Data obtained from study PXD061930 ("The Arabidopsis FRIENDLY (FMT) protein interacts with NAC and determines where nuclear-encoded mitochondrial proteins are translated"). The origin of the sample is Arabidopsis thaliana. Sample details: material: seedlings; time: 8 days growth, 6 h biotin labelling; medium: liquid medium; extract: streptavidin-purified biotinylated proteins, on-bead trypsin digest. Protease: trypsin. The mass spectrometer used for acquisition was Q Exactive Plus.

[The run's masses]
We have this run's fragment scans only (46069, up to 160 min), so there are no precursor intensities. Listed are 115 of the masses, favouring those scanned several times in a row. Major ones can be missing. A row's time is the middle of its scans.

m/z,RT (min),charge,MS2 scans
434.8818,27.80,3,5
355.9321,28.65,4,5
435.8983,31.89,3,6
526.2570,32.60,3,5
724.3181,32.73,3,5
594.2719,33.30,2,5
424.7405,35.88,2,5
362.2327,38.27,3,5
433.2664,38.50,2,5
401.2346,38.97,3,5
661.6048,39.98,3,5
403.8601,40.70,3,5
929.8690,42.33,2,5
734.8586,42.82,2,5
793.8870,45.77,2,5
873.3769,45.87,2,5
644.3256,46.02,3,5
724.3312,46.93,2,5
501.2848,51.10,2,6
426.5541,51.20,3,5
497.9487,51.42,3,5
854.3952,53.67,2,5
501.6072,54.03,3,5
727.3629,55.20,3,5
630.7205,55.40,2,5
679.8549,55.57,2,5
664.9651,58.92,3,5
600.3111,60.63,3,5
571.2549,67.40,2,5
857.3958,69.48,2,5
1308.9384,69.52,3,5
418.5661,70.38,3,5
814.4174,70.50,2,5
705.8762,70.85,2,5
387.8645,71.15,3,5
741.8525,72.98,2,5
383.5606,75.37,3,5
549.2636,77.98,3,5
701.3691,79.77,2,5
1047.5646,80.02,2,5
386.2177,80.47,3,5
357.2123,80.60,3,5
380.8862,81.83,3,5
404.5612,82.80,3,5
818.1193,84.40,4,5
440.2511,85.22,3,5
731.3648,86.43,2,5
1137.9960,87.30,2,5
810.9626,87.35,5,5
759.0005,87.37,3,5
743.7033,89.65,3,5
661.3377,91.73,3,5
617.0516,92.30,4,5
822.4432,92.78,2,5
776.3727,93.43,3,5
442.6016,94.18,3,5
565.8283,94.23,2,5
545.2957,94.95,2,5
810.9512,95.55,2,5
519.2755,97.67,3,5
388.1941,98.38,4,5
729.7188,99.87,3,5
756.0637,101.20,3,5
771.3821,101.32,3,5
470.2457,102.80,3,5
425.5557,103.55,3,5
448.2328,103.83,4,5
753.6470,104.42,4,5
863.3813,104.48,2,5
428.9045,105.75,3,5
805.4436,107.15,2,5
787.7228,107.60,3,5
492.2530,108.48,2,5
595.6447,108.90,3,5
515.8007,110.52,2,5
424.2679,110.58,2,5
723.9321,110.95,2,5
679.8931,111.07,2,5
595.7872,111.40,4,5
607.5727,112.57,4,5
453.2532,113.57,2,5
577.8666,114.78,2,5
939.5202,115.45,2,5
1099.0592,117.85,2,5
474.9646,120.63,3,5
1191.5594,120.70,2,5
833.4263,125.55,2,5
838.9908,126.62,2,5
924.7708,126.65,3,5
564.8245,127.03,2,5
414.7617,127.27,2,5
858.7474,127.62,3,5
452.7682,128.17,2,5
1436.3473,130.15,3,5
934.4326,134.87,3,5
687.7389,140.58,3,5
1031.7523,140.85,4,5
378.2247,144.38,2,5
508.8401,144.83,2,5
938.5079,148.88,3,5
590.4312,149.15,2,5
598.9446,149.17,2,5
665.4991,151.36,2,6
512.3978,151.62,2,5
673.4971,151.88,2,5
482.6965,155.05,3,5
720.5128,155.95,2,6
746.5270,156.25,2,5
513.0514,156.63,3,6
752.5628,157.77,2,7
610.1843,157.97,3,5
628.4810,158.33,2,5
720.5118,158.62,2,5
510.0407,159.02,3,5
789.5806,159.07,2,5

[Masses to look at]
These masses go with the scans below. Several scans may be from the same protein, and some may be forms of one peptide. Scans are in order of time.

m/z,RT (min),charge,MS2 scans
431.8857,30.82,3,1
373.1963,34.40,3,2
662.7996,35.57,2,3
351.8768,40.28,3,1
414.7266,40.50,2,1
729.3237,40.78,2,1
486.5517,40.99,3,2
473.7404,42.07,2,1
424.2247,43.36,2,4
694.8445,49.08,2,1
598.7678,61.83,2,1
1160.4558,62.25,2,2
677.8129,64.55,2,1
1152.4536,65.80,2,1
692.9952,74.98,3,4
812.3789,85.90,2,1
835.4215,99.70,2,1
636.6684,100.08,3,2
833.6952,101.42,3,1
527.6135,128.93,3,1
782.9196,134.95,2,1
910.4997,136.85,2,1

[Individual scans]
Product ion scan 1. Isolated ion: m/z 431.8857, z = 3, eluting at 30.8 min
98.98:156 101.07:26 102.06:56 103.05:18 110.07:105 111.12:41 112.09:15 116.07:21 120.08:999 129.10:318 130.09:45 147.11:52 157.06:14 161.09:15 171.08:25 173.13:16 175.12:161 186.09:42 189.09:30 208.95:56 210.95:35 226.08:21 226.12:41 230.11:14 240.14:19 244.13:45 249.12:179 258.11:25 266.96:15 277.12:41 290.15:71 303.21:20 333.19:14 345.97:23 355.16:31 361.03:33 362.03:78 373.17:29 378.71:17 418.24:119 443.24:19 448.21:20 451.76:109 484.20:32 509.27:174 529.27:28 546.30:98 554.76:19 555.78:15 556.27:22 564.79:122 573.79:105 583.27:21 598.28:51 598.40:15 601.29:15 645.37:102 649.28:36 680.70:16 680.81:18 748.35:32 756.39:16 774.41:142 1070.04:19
Best match: FEDKEVQKDR
Match probability: 99%
From: Heat shock 70 kDa protein BIP1 (BIP1, Q9LKR3) (or a close relative)
Ions assigned:
175.12 y1
290.15 y2
418.24 y3
546.30 y4
645.37 y5
774.41 y6
451.76 y7++
509.27 y8++
573.79 y9++
277.12 b2
649.28 b5
748.35 b6
529.27 y4-NH3
378.71 y6-H2O++
443.24 y7-NH3++
564.79 y9-H2O++
249.12 a2
244.13 int. DK
355.16 int. EDK-H2O
373.17 int. EDK
101.07 imm(Q)
102.06 imm(E)
112.09 imm(R-NH3)
120.08 imm(F)

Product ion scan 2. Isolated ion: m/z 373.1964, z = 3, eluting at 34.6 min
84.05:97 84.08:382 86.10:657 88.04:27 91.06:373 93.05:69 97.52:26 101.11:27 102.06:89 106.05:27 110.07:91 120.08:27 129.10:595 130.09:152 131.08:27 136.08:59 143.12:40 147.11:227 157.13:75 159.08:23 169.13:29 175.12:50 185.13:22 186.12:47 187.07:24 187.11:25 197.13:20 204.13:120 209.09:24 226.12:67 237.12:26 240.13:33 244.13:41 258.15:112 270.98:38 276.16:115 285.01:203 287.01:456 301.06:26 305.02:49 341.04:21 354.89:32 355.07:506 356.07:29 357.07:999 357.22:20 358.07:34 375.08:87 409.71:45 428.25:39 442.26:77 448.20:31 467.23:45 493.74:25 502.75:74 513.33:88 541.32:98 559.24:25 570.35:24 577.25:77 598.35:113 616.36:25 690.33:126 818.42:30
Best match: LADKLEGDEK
Match probability: 99%
From: Heat shock 70 kDa protein BIP1 (BIP1, Q9LKR3) (or a close relative)
Ions assigned:
147.11 y1
276.16 y2
448.20 y4
577.25 y5
690.33 y6
818.42 y7
409.71 y7++
467.23 y8++
502.75 y9++
185.13 b2
428.25 b4
129.10 y1-H2O
130.09 y1-NH3
258.15 y2-H2O
559.24 y5-H2O
493.74 y9-H2O++
157.13 a2
357.22 int. DKL
84.05 imm(E-H2O)
84.08 imm(K-NH3)
86.10 imm(L/I)
88.04 imm(D)
101.11 imm(K)
102.06 imm(E)

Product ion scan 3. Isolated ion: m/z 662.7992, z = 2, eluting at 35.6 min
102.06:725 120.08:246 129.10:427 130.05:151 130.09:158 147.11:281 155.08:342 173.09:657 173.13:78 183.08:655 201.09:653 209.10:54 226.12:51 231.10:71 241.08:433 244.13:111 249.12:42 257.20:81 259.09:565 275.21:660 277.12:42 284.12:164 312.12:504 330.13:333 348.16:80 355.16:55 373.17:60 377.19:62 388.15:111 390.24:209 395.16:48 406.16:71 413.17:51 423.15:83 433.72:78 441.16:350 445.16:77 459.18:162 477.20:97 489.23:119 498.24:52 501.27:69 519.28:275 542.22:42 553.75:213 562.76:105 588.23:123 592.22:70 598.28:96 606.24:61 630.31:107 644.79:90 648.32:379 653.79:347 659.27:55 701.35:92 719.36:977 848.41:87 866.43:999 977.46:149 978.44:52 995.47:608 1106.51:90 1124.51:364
Best match: EAEEFAEEDKK
Match probability: 99%
From: Heat shock 70 kDa protein BIP1 (BIP1, Q9LKR3) (or a close relative)
Ions assigned:
147.11 y1
275.21 y2
390.24 y3
519.28 y4
648.32 y5
719.36 y6
866.43 y7
433.72 y7++
995.47 y8
498.24 y8++
1124.51 y9
562.76 y9++
598.28 y10++
201.09 b2
330.13 b3
459.18 b4
606.24 b5
129.10 y1-H2O
130.09 y1-NH3
257.20 y2-H2O
501.27 y4-H2O
630.31 y5-H2O
701.35 y6-H2O
848.41 y7-H2O
977.46 y8-H2O
978.44 y8-NH3
489.23 y8-H2O++
1106.51 y9-H2O
553.75 y9-H2O++
183.08 b2-H2O
312.12 b3-H2O
441.16 b4-H2O
588.23 b5-H2O
659.27 b6-H2O
102.06 a1
173.09 a2
653.79 precursor-H2O++
231.10 int. EE-CO
241.08 int. EE-H2O
244.13 int. DK
249.12 int. EF-CO
259.09 int. EE
277.12 int. EF
348.16 int. EFA
355.16 int. EDK-H2O
373.17 int. EDK
388.15 int. EEF-H2O
406.16 int. EEF
445.16 int. AEED
477.20 int. AEEF
120.08 imm(F)

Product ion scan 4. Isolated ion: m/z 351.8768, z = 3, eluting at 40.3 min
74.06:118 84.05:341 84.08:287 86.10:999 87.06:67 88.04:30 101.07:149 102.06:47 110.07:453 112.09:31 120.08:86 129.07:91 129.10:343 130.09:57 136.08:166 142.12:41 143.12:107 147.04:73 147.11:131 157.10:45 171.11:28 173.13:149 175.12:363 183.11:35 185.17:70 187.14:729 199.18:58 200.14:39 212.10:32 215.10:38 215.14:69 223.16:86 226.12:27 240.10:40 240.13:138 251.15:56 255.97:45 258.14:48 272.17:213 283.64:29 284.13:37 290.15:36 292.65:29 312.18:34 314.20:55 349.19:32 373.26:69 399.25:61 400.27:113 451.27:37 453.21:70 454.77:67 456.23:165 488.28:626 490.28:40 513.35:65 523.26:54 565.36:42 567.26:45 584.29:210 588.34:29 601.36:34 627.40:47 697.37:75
Best match: QQGLNIKPR
Match probability: 99%
From: Sucrose synthase 1 (SUS1, P49040)
Ions assigned:
175.12 y1
272.17 y2
400.27 y3
513.35 y4
627.40 y5
314.20 y5++
399.25 y7++
454.77 y8-NH3++
240.10 b2-NH3
523.26 b5-H2O
101.07 a1
84.05 imm(Q-NH3)
84.08 imm(K-NH3)
86.10 imm(L/I)
87.06 imm(N)
112.09 imm(R-NH3)

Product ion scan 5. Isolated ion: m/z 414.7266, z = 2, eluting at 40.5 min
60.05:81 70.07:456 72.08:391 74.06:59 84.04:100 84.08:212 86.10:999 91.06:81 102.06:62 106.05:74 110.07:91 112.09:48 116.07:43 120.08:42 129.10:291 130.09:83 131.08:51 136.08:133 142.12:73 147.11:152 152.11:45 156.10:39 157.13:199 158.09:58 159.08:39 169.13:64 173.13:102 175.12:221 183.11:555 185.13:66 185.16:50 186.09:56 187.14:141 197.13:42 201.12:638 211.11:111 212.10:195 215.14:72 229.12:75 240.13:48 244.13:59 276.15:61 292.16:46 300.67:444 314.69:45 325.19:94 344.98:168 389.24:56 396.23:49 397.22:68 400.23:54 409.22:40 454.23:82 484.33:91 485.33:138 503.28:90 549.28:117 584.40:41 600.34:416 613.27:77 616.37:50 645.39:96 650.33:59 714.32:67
Best match: EVPNIEK
Match probability: 95%
From: Clathrin light chain 1 (At2g20760, Q9SKU1)
Ions assigned:
147.11 y1
276.15 y2
389.24 y3
503.28 y4
600.34 y5
300.67 y5++
229.12 b2
129.10 y1-H2O
130.09 y1-NH3
292.16 y5-NH3++
211.11 b2-H2O
102.06 a1
201.12 a2
169.13 int. VP-CO
197.13 int. VP
212.10 int. PN
325.19 int. PNI
454.23 int. PNIE
70.07 imm(P)
72.08 imm(V)
84.04 imm(E-H2O)
84.08 imm(K-NH3)
86.10 imm(L/I)

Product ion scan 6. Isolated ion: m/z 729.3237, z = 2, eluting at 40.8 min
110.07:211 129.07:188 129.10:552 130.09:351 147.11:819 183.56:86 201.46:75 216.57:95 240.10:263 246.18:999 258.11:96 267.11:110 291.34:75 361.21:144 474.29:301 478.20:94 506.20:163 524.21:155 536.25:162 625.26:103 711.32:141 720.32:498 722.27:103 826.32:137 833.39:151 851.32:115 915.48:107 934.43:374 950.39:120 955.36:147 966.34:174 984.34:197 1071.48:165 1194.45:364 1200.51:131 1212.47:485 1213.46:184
Best match: EQEHTDEDLDVK
Match probability: 99%
From: Survival protein SurE-like phosphatase/nucleotidase domain-containing protein (At1g72880, A0A178WAH4)
Ions assigned:
147.11 y1
246.18 y2
361.21 y3
474.29 y4
833.39 y7
934.43 y8
1071.48 y9
536.25 y9++
258.11 b2
524.21 b4
625.26 b5
984.34 b8
1212.47 b10
129.10 y1-H2O
130.09 y1-NH3
240.10 b2-H2O
506.20 b4-H2O
722.27 b6-H2O
851.32 b7-H2O
966.34 b8-H2O
1194.45 b10-H2O
720.32 precursor-H2O++
267.11 int. EH
110.07 imm(H)

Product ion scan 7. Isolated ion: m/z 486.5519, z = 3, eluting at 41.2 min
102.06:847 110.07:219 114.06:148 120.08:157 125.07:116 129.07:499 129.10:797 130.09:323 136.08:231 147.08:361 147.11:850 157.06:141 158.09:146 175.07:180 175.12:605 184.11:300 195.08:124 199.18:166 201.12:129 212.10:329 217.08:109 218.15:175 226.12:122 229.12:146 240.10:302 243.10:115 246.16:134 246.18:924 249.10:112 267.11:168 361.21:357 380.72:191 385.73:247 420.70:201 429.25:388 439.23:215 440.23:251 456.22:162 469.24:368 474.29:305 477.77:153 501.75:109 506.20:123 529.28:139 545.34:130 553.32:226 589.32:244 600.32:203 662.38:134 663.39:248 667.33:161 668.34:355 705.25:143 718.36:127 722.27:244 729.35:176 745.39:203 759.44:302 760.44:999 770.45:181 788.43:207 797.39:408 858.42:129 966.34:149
Same neutral mass as scan 6, in a different charge state and at about the same time. Recurring here: that scan's y1, y2, y3 and y4.
Best match: EQEHTDEDLDVK
Match probability: 99%
From: Survival protein SurE-like phosphatase/nucleotidase domain-containing protein (At1g72880, A0A178WAH4)
Ions assigned:
147.11 y1
246.18 y2
361.21 y3
474.29 y4
589.32 y5
718.36 y6
129.10 y1-H2O
130.09 y1-NH3
240.10 b2-H2O
506.20 b4-H2O
722.27 b6-H2O
966.34 b8-H2O
102.06 a1
110.07 imm(H)

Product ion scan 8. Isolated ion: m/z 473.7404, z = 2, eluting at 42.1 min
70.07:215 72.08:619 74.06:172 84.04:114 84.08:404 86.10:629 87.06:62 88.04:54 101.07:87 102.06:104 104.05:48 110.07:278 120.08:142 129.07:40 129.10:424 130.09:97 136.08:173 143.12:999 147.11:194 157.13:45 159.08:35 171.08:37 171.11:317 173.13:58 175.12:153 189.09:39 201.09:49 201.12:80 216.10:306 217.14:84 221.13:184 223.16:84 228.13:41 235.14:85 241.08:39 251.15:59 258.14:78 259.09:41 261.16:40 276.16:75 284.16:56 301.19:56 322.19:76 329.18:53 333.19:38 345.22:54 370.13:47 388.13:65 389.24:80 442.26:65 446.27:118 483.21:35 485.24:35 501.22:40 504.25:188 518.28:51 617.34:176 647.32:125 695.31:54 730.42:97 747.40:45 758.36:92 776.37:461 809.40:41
Best match: AVEEELEK
Match probability: 99%
From: Hypersensitive-induced response protein 1 (HIR1, Q9FM19)
Ions assigned:
147.11 y1
276.16 y2
389.24 y3
518.28 y4
647.32 y5
776.37 y6
171.11 b2
129.10 y1-H2O
130.09 y1-NH3
258.14 y2-H2O
758.36 y6-H2O
143.12 a2
241.08 int. EE-H2O
259.09 int. EE
370.13 int. EEE-H2O
388.13 int. EEE
501.22 int. EEEL
72.08 imm(V)
84.04 imm(E-H2O)
84.08 imm(K-NH3)
86.10 imm(L/I)
102.06 imm(E)

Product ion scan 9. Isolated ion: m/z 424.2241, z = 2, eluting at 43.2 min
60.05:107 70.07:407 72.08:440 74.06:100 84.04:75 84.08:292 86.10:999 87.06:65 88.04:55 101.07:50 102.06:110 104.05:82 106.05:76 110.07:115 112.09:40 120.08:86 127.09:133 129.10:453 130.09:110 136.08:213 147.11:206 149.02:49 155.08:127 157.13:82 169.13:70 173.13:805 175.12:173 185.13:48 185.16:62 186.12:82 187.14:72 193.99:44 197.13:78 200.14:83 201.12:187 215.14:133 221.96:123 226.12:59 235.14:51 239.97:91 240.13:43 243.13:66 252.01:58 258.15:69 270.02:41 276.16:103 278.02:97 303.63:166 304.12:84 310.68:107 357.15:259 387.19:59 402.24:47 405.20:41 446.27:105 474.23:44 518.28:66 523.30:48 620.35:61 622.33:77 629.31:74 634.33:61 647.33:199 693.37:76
Best match: SLEIEEK
Match probability: 80%
Lower-ranked matches: something else 20%
From: Serine/threonine protein phosphatase 2A 55 kDa regulatory subunit B beta isoform (PP2AB2, Q39247) (or a close relative), if the peptide is right
Ions assigned:
147.11 y1
276.16 y2
405.20 y3
518.28 y4
647.33 y5
201.12 b2
129.10 y1-H2O
130.09 y1-NH3
258.15 y2-H2O
387.19 y3-H2O
60.05 a1
173.13 a2
84.04 imm(E-H2O)
84.08 imm(K-NH3)
86.10 imm(L/I)
102.06 imm(E)
Likely interfering peptide: GPAGYINR (2+, m/z 424.22): b2 155.08, y1 175.12, b3 226.12, y3 402.24, y5 622.33, y6 693.37

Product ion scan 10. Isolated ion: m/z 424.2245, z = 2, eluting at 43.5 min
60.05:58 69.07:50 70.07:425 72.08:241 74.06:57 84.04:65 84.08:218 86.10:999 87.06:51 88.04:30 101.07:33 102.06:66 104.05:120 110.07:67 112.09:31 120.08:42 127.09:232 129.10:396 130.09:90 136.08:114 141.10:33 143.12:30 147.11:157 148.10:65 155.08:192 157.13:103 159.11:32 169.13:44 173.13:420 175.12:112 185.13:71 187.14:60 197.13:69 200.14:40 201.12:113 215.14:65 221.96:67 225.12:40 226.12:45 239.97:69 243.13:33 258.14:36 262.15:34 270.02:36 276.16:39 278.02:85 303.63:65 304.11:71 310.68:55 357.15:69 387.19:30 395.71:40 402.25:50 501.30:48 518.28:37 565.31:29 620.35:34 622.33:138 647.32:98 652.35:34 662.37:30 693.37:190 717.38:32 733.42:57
Best match: GPAGYINR
Match probability: 95%
From: RNA-binding (RRM/RBD/RNP motifs) family protein (MNJ7.21, F4JYK6)
Ions assigned:
175.12 y1
402.25 y3
565.31 y4
622.33 y5
693.37 y6
395.71 y7++
155.08 b2
226.12 b3
127.09 a2
70.07 imm(P)
86.10 imm(L/I)
87.06 imm(N)
112.09 imm(R-NH3)
136.08 imm(Y)

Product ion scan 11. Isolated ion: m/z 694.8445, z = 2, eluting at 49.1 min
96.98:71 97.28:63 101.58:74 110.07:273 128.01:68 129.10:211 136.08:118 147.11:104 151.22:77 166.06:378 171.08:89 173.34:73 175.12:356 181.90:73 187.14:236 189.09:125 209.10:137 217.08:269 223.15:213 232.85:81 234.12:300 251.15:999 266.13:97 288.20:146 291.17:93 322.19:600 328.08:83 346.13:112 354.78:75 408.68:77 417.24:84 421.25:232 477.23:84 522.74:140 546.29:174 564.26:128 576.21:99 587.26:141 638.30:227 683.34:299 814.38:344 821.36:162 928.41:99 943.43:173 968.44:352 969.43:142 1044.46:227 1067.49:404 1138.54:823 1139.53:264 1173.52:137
Best match: LHAVFEQSGESGK
Match probability: 99%
From: Phytochrome B (PHYB, P14713) (or a close relative)
Ions assigned:
147.11 y1
291.17 y3
477.23 y5
564.26 y6
821.36 y8
968.44 y9
1067.49 y10
1138.54 y11
638.30 y12++
251.15 b2
322.19 b3
421.25 b4
129.10 y1-H2O
223.15 a2
189.09 int. ES-CO
209.10 int. HA
217.08 int. ES
110.07 imm(H)

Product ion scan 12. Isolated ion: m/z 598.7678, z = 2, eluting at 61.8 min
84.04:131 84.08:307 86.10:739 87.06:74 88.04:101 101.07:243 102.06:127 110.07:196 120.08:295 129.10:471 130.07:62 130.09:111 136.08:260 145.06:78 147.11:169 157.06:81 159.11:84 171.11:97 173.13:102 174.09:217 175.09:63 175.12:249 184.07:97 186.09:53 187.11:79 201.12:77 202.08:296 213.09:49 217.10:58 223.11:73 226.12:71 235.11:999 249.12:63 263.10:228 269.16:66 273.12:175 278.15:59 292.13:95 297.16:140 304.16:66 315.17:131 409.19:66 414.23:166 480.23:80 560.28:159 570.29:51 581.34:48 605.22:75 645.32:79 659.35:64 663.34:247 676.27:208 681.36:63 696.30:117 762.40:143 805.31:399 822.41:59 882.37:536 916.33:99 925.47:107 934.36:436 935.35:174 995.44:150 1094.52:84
Best match: NSIGETDAMMK
Match probability: 99%
From: ARF guanine-nucleotide exchange factor GNL1 (GNL1, Q9FLY5)
Ions assigned:
147.11 y1
278.15 y2
409.19 y3
480.23 y4
696.30 y6
882.37 y8
995.44 y9
202.08 b2
315.17 b3
129.10 y1-H2O
130.09 y1-NH3
184.07 b2-H2O
297.16 b3-H2O
87.06 a1
174.09 a2
84.04 imm(E-H2O)
84.08 imm(K-NH3)
86.10 imm(L/I)
88.04 imm(D)
102.06 imm(E)

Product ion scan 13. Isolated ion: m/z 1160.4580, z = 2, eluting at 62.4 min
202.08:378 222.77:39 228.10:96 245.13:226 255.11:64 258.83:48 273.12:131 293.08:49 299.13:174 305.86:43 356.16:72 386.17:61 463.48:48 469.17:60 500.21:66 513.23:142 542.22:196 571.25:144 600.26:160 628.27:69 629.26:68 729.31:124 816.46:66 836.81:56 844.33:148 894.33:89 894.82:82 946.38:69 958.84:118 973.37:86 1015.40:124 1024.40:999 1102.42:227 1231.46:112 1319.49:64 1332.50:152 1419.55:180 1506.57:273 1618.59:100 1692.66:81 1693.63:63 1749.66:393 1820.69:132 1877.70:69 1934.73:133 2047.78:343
Best match: SGGAP[Oxidation]GGAGGESSTEEEDESHDEL
Match probability: 90%
From: Heat shock 70 kDa protein BIP1 (BIP1, Q9LKR3)
Ions assigned:
513.23 y4
600.26 y5
729.31 y6
844.33 y7
973.37 y8
1102.42 y9
1231.46 y10
1332.50 y11
1419.55 y12
1506.57 y13
1692.66 y15
1749.66 y16
1820.69 y17
1877.70 y18
1934.73 y19
2047.78 y20
1024.40 y20++
202.08 b3
273.12 b4
386.17 b5
500.21 b7
571.25 b8
628.27 b9
1015.40 y20-H2O++
255.11 b4-H2O
245.13 a4
228.10 int. P[Oxidation]GG
299.13 int. GGAP[Oxidation]
356.16 int. P[Oxidation]GGAG
469.17 int. DESH

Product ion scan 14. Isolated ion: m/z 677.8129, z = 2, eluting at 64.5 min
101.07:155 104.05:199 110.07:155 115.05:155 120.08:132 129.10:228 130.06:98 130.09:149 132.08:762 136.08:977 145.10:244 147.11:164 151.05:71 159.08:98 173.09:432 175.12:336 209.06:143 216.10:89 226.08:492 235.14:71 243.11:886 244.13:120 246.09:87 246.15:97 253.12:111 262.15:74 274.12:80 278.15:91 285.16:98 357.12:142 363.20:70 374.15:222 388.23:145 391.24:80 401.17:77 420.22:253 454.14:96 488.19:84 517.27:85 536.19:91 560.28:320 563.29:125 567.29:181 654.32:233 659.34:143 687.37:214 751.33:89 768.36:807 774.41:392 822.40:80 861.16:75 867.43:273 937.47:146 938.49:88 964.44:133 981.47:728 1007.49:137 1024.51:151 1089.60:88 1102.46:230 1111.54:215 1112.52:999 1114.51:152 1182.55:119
Best match: NQMNVNSFGTSR
Match probability: 99%
From: RNA-binding (RRM/RBD/RNP motifs) family protein (MNJ7.21, F4JYK6)
Ions assigned:
175.12 y1
262.15 y2
363.20 y3
420.22 y4
567.29 y5
654.32 y6
768.36 y7
867.43 y8
981.47 y9
1112.52 y10
243.11 b2
374.15 b3
488.19 b4
751.33 y7-NH3
964.44 y9-NH3
226.08 b2-NH3
357.12 b3-NH3
159.08 int. GT
246.09 int. MN
101.07 imm(Q)
104.05 imm(M)
120.08 imm(F)

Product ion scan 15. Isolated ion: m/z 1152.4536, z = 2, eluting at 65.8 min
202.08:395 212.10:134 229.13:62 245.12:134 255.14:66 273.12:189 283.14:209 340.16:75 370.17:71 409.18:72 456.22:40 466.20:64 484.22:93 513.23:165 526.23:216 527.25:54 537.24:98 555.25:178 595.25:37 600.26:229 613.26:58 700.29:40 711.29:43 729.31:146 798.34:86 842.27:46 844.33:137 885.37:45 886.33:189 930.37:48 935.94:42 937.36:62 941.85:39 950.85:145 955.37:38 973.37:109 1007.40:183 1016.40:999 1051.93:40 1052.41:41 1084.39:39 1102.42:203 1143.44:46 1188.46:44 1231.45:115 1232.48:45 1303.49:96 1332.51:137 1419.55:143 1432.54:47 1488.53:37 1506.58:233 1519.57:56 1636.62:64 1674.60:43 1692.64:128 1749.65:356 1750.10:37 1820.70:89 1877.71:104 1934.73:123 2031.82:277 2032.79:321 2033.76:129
Relative to scan 13, this peptide measures about 16.01 Da lighter. Shared peaks include scan 13's y11, y12, y13, y15, y16, y17, y18 and y19. Moved by the same mass, divided by the ion's charge: that scan's b8 to 555.25, y20++ to 1016.40.
Best match: SGGAPGGAGGESSTEEEDESHDEL
Match probability: 99%
From: Heat shock 70 kDa protein BIP1 (BIP1, Q9LKR3)
Ions assigned:
513.23 y4
600.26 y5
729.31 y6
844.33 y7
973.37 y8
1102.42 y9
1231.45 y10
1332.51 y11
1419.55 y12
1506.58 y13
1692.64 y15
1749.65 y16
1820.70 y17
1877.71 y18
1934.73 y19
2031.82 y20
1016.40 y20++
1051.93 y21++
202.08 b3
273.12 b4
370.17 b5
484.22 b7
555.25 b8
798.34 b11
885.37 b12
711.29 y6-H2O
955.37 y8-H2O
1084.39 y9-H2O
1674.60 y15-H2O
1007.40 y20-H2O++
409.18 b6-H2O
466.20 b7-H2O
537.24 b8-H2O
245.12 a4
456.22 a7
1143.44 precursor-H2O++
212.10 int. PGG
283.14 int. GGAP
340.16 int. PGGAG

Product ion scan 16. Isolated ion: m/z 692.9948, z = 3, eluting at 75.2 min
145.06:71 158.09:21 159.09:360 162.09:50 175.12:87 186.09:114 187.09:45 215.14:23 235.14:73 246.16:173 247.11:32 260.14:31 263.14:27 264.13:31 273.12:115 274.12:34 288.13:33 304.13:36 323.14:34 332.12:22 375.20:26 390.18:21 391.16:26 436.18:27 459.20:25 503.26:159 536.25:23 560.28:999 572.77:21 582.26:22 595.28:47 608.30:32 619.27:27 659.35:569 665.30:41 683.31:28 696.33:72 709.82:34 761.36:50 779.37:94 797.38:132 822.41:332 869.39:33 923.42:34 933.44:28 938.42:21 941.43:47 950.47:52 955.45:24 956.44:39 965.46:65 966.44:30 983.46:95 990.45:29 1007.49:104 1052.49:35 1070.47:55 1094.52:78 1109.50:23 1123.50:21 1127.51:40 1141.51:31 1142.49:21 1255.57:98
Best match: unknown

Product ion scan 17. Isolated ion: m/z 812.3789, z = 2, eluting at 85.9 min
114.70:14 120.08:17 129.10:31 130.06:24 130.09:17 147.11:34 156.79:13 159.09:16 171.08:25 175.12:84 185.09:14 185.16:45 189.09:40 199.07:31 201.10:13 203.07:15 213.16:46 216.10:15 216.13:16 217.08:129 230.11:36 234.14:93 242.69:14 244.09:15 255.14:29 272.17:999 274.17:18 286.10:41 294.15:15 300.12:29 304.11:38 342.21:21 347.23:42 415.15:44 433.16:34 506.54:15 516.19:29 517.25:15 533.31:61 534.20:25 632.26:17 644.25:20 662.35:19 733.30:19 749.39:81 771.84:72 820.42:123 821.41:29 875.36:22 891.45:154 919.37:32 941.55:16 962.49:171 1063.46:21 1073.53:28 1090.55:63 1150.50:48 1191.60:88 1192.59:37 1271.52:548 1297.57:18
Best match: TDSETQAAASEWISK
Match probability: 99%
From: Survival protein SurE-like phosphatase/nucleotidase domain-containing protein (At1g72880, A0A178WAH4)
Ions assigned:
147.11 y1
234.14 y2
347.23 y3
533.31 y4
662.35 y5
749.39 y6
820.42 y7
891.45 y8
962.49 y9
1090.55 y10
1191.60 y11
217.08 b2
304.11 b3
433.16 b4
534.20 b5
733.30 b7
875.36 b9
129.10 y1-H2O
130.09 y1-NH3
216.13 y2-H2O
1073.53 y10-NH3
199.07 b2-H2O
286.10 b3-H2O
415.15 b4-H2O
516.19 b5-H2O
644.25 b6-H2O
189.09 a2
230.11 int. AAS
159.09 imm(W)

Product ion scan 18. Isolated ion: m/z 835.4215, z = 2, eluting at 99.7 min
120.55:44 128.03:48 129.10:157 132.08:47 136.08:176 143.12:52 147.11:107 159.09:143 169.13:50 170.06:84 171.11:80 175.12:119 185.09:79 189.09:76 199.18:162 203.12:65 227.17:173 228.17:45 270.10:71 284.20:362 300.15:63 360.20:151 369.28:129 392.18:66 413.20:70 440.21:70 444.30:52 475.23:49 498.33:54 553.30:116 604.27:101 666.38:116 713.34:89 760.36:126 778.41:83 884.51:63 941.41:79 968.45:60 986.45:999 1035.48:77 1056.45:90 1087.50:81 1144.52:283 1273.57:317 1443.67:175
Best match: ILGLEGTPEGVEDQGR
Match probability: 99%
From: Alpha,alpha-trehalose-phosphate synthase [UDP-forming] 1 (TPS1, Q9SYM4)
Ions assigned:
175.12 y1
360.20 y3
475.23 y4
604.27 y5
760.36 y7
986.45 y9
1087.50 y10
1144.52 y11
1273.57 y12
1443.67 y14
227.17 b2
284.20 b3
968.45 y9-H2O
713.34 y14-H2O++
666.38 b7-H2O
199.18 a2
143.12 int. LG-CO
171.11 int. LG
300.15 int. GLE

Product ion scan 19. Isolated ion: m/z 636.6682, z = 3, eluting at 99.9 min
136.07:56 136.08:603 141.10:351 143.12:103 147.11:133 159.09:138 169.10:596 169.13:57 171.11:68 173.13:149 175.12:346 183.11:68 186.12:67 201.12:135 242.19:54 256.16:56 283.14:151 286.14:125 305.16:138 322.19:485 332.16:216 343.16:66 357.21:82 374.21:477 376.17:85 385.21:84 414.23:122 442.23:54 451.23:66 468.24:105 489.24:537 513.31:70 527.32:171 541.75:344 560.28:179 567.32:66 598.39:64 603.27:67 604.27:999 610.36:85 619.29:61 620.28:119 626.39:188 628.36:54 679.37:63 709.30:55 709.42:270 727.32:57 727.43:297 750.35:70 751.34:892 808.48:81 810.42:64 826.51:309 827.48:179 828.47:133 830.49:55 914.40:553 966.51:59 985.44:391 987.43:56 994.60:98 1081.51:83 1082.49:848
Best match: IKDAVVTVPAYFN[Deamidated]DAQR
Match probability: 99%
From: Heat shock 70 kDa protein BIP1 (BIP1, Q9LKR3) (or a close relative)
Ions assigned:
175.12 y1
374.21 y3
489.24 y4
604.27 y5
751.34 y6
376.17 y6++
914.40 y7
985.44 y8
1082.49 y9
541.75 y9++
242.19 b2
357.21 b3
527.32 b5
626.39 b6
727.43 b7
826.51 b8
994.60 b10
709.42 b7-H2O
808.48 b8-H2O
141.10 int. PA-CO
143.12 int. AV-CO
169.10 int. PA
171.11 int. AV
173.13 int. VT-CO
183.11 int. VT-H2O
201.12 int. VT
286.14 int. DAV
332.16 int. PAY
385.21 int. DAVV
414.23 int. KDAV
136.08 imm(Y)

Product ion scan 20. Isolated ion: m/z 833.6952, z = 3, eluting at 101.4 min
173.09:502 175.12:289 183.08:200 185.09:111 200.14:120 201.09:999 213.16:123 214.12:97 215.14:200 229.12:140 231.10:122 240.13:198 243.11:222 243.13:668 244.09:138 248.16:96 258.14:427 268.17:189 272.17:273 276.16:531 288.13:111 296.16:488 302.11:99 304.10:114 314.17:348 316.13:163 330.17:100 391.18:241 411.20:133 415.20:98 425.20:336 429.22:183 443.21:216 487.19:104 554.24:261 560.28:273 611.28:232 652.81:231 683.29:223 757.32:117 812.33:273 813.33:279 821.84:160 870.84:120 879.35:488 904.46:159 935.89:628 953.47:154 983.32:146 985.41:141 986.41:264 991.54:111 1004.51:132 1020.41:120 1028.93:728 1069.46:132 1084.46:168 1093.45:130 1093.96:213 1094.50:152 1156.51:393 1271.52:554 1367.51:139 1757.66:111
Best match: EALEWLDENQN[Deamidated]SEKEEYDEK
Match probability: 95%
From: Heat shock 70 kDa protein BIP1 (BIP1, Q9LKR3) (or a close relative)
Ions assigned:
276.16 y2
391.18 y3
554.24 y4
683.29 y5
812.33 y6
1069.46 y8
1156.51 y9
1271.52 y10
757.32 y12++
821.84 y13++
879.35 y14++
935.89 y15++
1028.93 y16++
1093.45 y17++
201.09 b2
314.17 b3
443.21 b4
258.14 y2-H2O
813.33 y13-NH3++
870.84 y14-NH3++
1020.41 y16-NH3++
1084.46 y17-H2O++
183.08 b2-H2O
296.16 b3-H2O
425.20 b4-H2O
611.28 b5-H2O
173.09 a2
215.14 int. LE-CO
229.12 int. LD
243.11 int. NQ
243.13 int. LE
244.09 int. EN
288.13 int. EW-CO
316.13 int. EW
411.20 int. LEW-H2O
415.20 int. WLD
429.22 int. LEW
1093.96 y17++ isotope

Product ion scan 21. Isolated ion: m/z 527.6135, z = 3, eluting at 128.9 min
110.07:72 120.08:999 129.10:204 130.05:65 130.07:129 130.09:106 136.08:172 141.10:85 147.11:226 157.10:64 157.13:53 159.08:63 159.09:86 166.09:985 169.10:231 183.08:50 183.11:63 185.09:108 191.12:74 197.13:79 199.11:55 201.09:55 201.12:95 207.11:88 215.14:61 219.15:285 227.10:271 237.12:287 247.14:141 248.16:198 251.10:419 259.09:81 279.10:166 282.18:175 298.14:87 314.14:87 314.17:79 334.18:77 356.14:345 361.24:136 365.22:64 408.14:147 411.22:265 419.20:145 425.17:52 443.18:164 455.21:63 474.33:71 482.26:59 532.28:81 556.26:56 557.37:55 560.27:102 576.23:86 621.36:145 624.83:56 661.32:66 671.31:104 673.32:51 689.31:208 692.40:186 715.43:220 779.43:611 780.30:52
Best match: VFSPEEISAM[Oxidation]ILTK
Match probability: 99%
From: Heat shock 70 kDa protein BIP1 (BIP1, Q9LKR3) (or a close relative)
Ions assigned:
147.11 y1
248.16 y2
361.24 y3
474.33 y4
621.36 y5
692.40 y6
779.43 y7
247.14 b2
334.18 b3
560.27 b5
689.31 b6
129.10 y1-H2O
130.09 y1-NH3
557.37 y5-CH4SO
715.43 y7-CH4SO
671.31 b6-H2O
219.15 a2
661.32 a6
314.14 int. SPE
356.14 int. PEE
419.20 int. ISAM[Oxidation]
443.18 int. SPEE
556.26 int. PEEIS
120.08 imm(F)

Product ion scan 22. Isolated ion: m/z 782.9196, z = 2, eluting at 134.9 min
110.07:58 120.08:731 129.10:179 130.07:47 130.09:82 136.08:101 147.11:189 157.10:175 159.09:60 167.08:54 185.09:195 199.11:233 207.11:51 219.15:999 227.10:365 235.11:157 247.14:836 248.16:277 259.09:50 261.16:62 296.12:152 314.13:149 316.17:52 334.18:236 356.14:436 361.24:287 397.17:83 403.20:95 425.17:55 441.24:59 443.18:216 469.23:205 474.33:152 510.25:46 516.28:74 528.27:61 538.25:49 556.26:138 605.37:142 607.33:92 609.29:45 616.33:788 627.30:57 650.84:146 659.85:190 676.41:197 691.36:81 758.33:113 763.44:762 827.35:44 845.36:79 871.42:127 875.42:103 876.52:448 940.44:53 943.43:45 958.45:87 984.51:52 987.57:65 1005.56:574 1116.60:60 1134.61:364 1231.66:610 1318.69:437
Against scan 21, the neutral mass is about 15.99 Da lighter. Shared peaks include that scan's b2, b3, y1, y2, y3 and y4. Moved by the same mass: scan 21's y5 to 605.37, y6 to 676.41, y7 to 763.44.
Best match: VFSPEEISAMILTK
Match probability: 99%
From: Heat shock 70 kDa protein BIP1 (BIP1, Q9LKR3) (or a close relative)
Ions assigned:
147.11 y1
248.16 y2
361.24 y3
474.33 y4
605.37 y5
676.41 y6
763.44 y7
876.52 y8
1005.56 y9
1134.61 y10
1231.66 y11
616.33 y11++
1318.69 y12
659.85 y12++
247.14 b2
334.18 b3
129.10 y1-H2O
130.09 y1-NH3
1116.60 y10-H2O
607.33 y11-H2O++
650.84 y12-H2O++
316.17 b3-H2O
871.42 b8-H2O
219.15 a2
157.10 int. SP-CO
167.08 int. SP-H2O
185.09 int. SP
199.11 int. PE-CO
207.11 int. FS-CO
227.10 int. PE
235.11 int. FS
259.09 int. EE
296.12 int. SPE-H2O
314.13 int. SPE
356.14 int. PEE
403.20 int. ISAM
443.18 int. SPEE
469.23 int. PEEI
556.26 int. PEEIS
627.30 int. PEEISA
120.08 imm(F)

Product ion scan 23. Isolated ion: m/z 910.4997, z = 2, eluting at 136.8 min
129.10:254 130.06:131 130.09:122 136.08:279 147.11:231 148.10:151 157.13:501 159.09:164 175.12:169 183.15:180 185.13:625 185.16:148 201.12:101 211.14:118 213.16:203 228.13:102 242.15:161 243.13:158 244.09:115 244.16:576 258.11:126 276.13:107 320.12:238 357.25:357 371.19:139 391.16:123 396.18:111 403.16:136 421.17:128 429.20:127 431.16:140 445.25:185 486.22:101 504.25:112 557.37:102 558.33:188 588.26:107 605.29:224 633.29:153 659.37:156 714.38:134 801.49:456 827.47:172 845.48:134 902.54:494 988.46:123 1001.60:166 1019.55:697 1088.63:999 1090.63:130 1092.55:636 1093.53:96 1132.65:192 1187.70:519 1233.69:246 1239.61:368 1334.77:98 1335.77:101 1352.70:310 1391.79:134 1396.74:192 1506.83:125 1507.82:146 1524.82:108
Best match: ALEDGFVSVTPFSLLPK
Match probability: 99%
From: Survival protein SurE-like phosphatase/nucleotidase domain-containing protein (At1g72880, A0A178WAH4)
Ions assigned:
147.11 y1
244.16 y2
357.25 y3
557.37 y5
801.49 y7
902.54 y8
1001.60 y9
1088.63 y10
1187.70 y11
1334.77 y12
1391.79 y13
1506.83 y14
185.13 b2
429.20 b4
486.22 b5
633.29 b6
129.10 y1-H2O
130.09 y1-NH3
659.37 y12-NH3++
157.13 a2
605.29 a6
183.15 int. LP-CO
201.12 int. VT
211.14 int. LP
243.13 int. LE
320.12 int. DGF
445.25 int. VTPF
558.33 int. PFSLL
1335.77 y12 isotope
Likely interfering peptide: GAELVLFPEGFIGGYPR (2+, m/z 911.48): y1 175.12, b3 258.11, b4 371.19, b8 827.47, y10 1092.55, y11 1239.61, y12 1352.70

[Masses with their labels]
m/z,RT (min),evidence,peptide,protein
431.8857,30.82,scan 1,FEDKEVQKDR,BIP1 (or a close relative)
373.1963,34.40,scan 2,LADKLEGDEK,BIP1 (or a close relative)
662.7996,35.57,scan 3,EAEEFAEEDKK,BIP1 (or a close relative)
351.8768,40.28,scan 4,QQGLNIKPR,SUS1
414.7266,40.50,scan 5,EVPNIEK,At2g20760
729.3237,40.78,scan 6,EQEHTDEDLDVK,Survival protein SurE-like phosphatase/nucleotidase domain-containing protein (A0A178WAH4)
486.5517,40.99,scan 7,EQEHTDEDLDVK,Survival protein SurE-like phosphatase/nucleotidase domain-containing protein (A0A178WAH4)
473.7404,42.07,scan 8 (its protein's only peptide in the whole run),AVEEELEK,HIR1 (rests on one peptide)
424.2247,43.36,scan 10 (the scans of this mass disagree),GPAGYINR,MNJ7.21
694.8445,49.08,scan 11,LHAVFEQSGESGK,PHYB (or a close relative)
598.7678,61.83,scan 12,NSIGETDAMMK,GNL1
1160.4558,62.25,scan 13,SGGAP[Oxidation]GGAGGESSTEEEDESHDEL,BIP1
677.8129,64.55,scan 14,NQMNVNSFGTSR,MNJ7.21
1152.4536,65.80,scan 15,SGGAPGGAGGESSTEEEDESHDEL,BIP1
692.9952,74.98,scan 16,unlabelled,-
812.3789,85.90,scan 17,TDSETQAAASEWISK,Survival protein SurE-like phosphatase/nucleotidase domain-containing protein (A0A178WAH4)
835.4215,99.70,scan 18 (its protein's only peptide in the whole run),ILGLEGTPEGVEDQGR,TPS1 (rests on one peptide)
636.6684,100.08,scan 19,IKDAVVTVPAYFN[Deamidated]DAQR,BIP1 (or a close relative)
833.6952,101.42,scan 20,EALEWLDENQN[Deamidated]SEKEEYDEK,BIP1 (or a close relative)
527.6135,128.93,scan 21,VFSPEEISAM[Oxidation]ILTK,BIP1 (or a close relative)
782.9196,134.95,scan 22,VFSPEEISAMILTK,BIP1 (or a close relative)
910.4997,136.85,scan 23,ALEDGFVSVTPFSLLPK,Survival protein SurE-like phosphatase/nucleotidase domain-containing protein (A0A178WAH4)

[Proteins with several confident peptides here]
- Scans 1, 2, 3, 13, 15, 19, 20, 21 and 22: 7 peptides of Heat shock 70 kDa protein BIP1 (BIP1, Q9LKR3). These scans cover residues 109-118, 145-158, 171-187, 552-562, 590-599, 608-627 and 646-669 of its 669 residues. 6 of the peptides could also come from a close relative.
- Scans 6, 7, 17 and 23: 3 peptides of Survival protein SurE-like phosphatase/nucleotidase domain-containing protein (At1g72880, A0A178WAH4). These scans cover residues 336-379 of its 385 residues.
- Scans 10 and 14: 2 peptides of RNA-binding (RRM/RBD/RNP motifs) family protein (MNJ7.21, F4JYK6). These scans cover residues 215-226 and 438-445 of its 453 residues.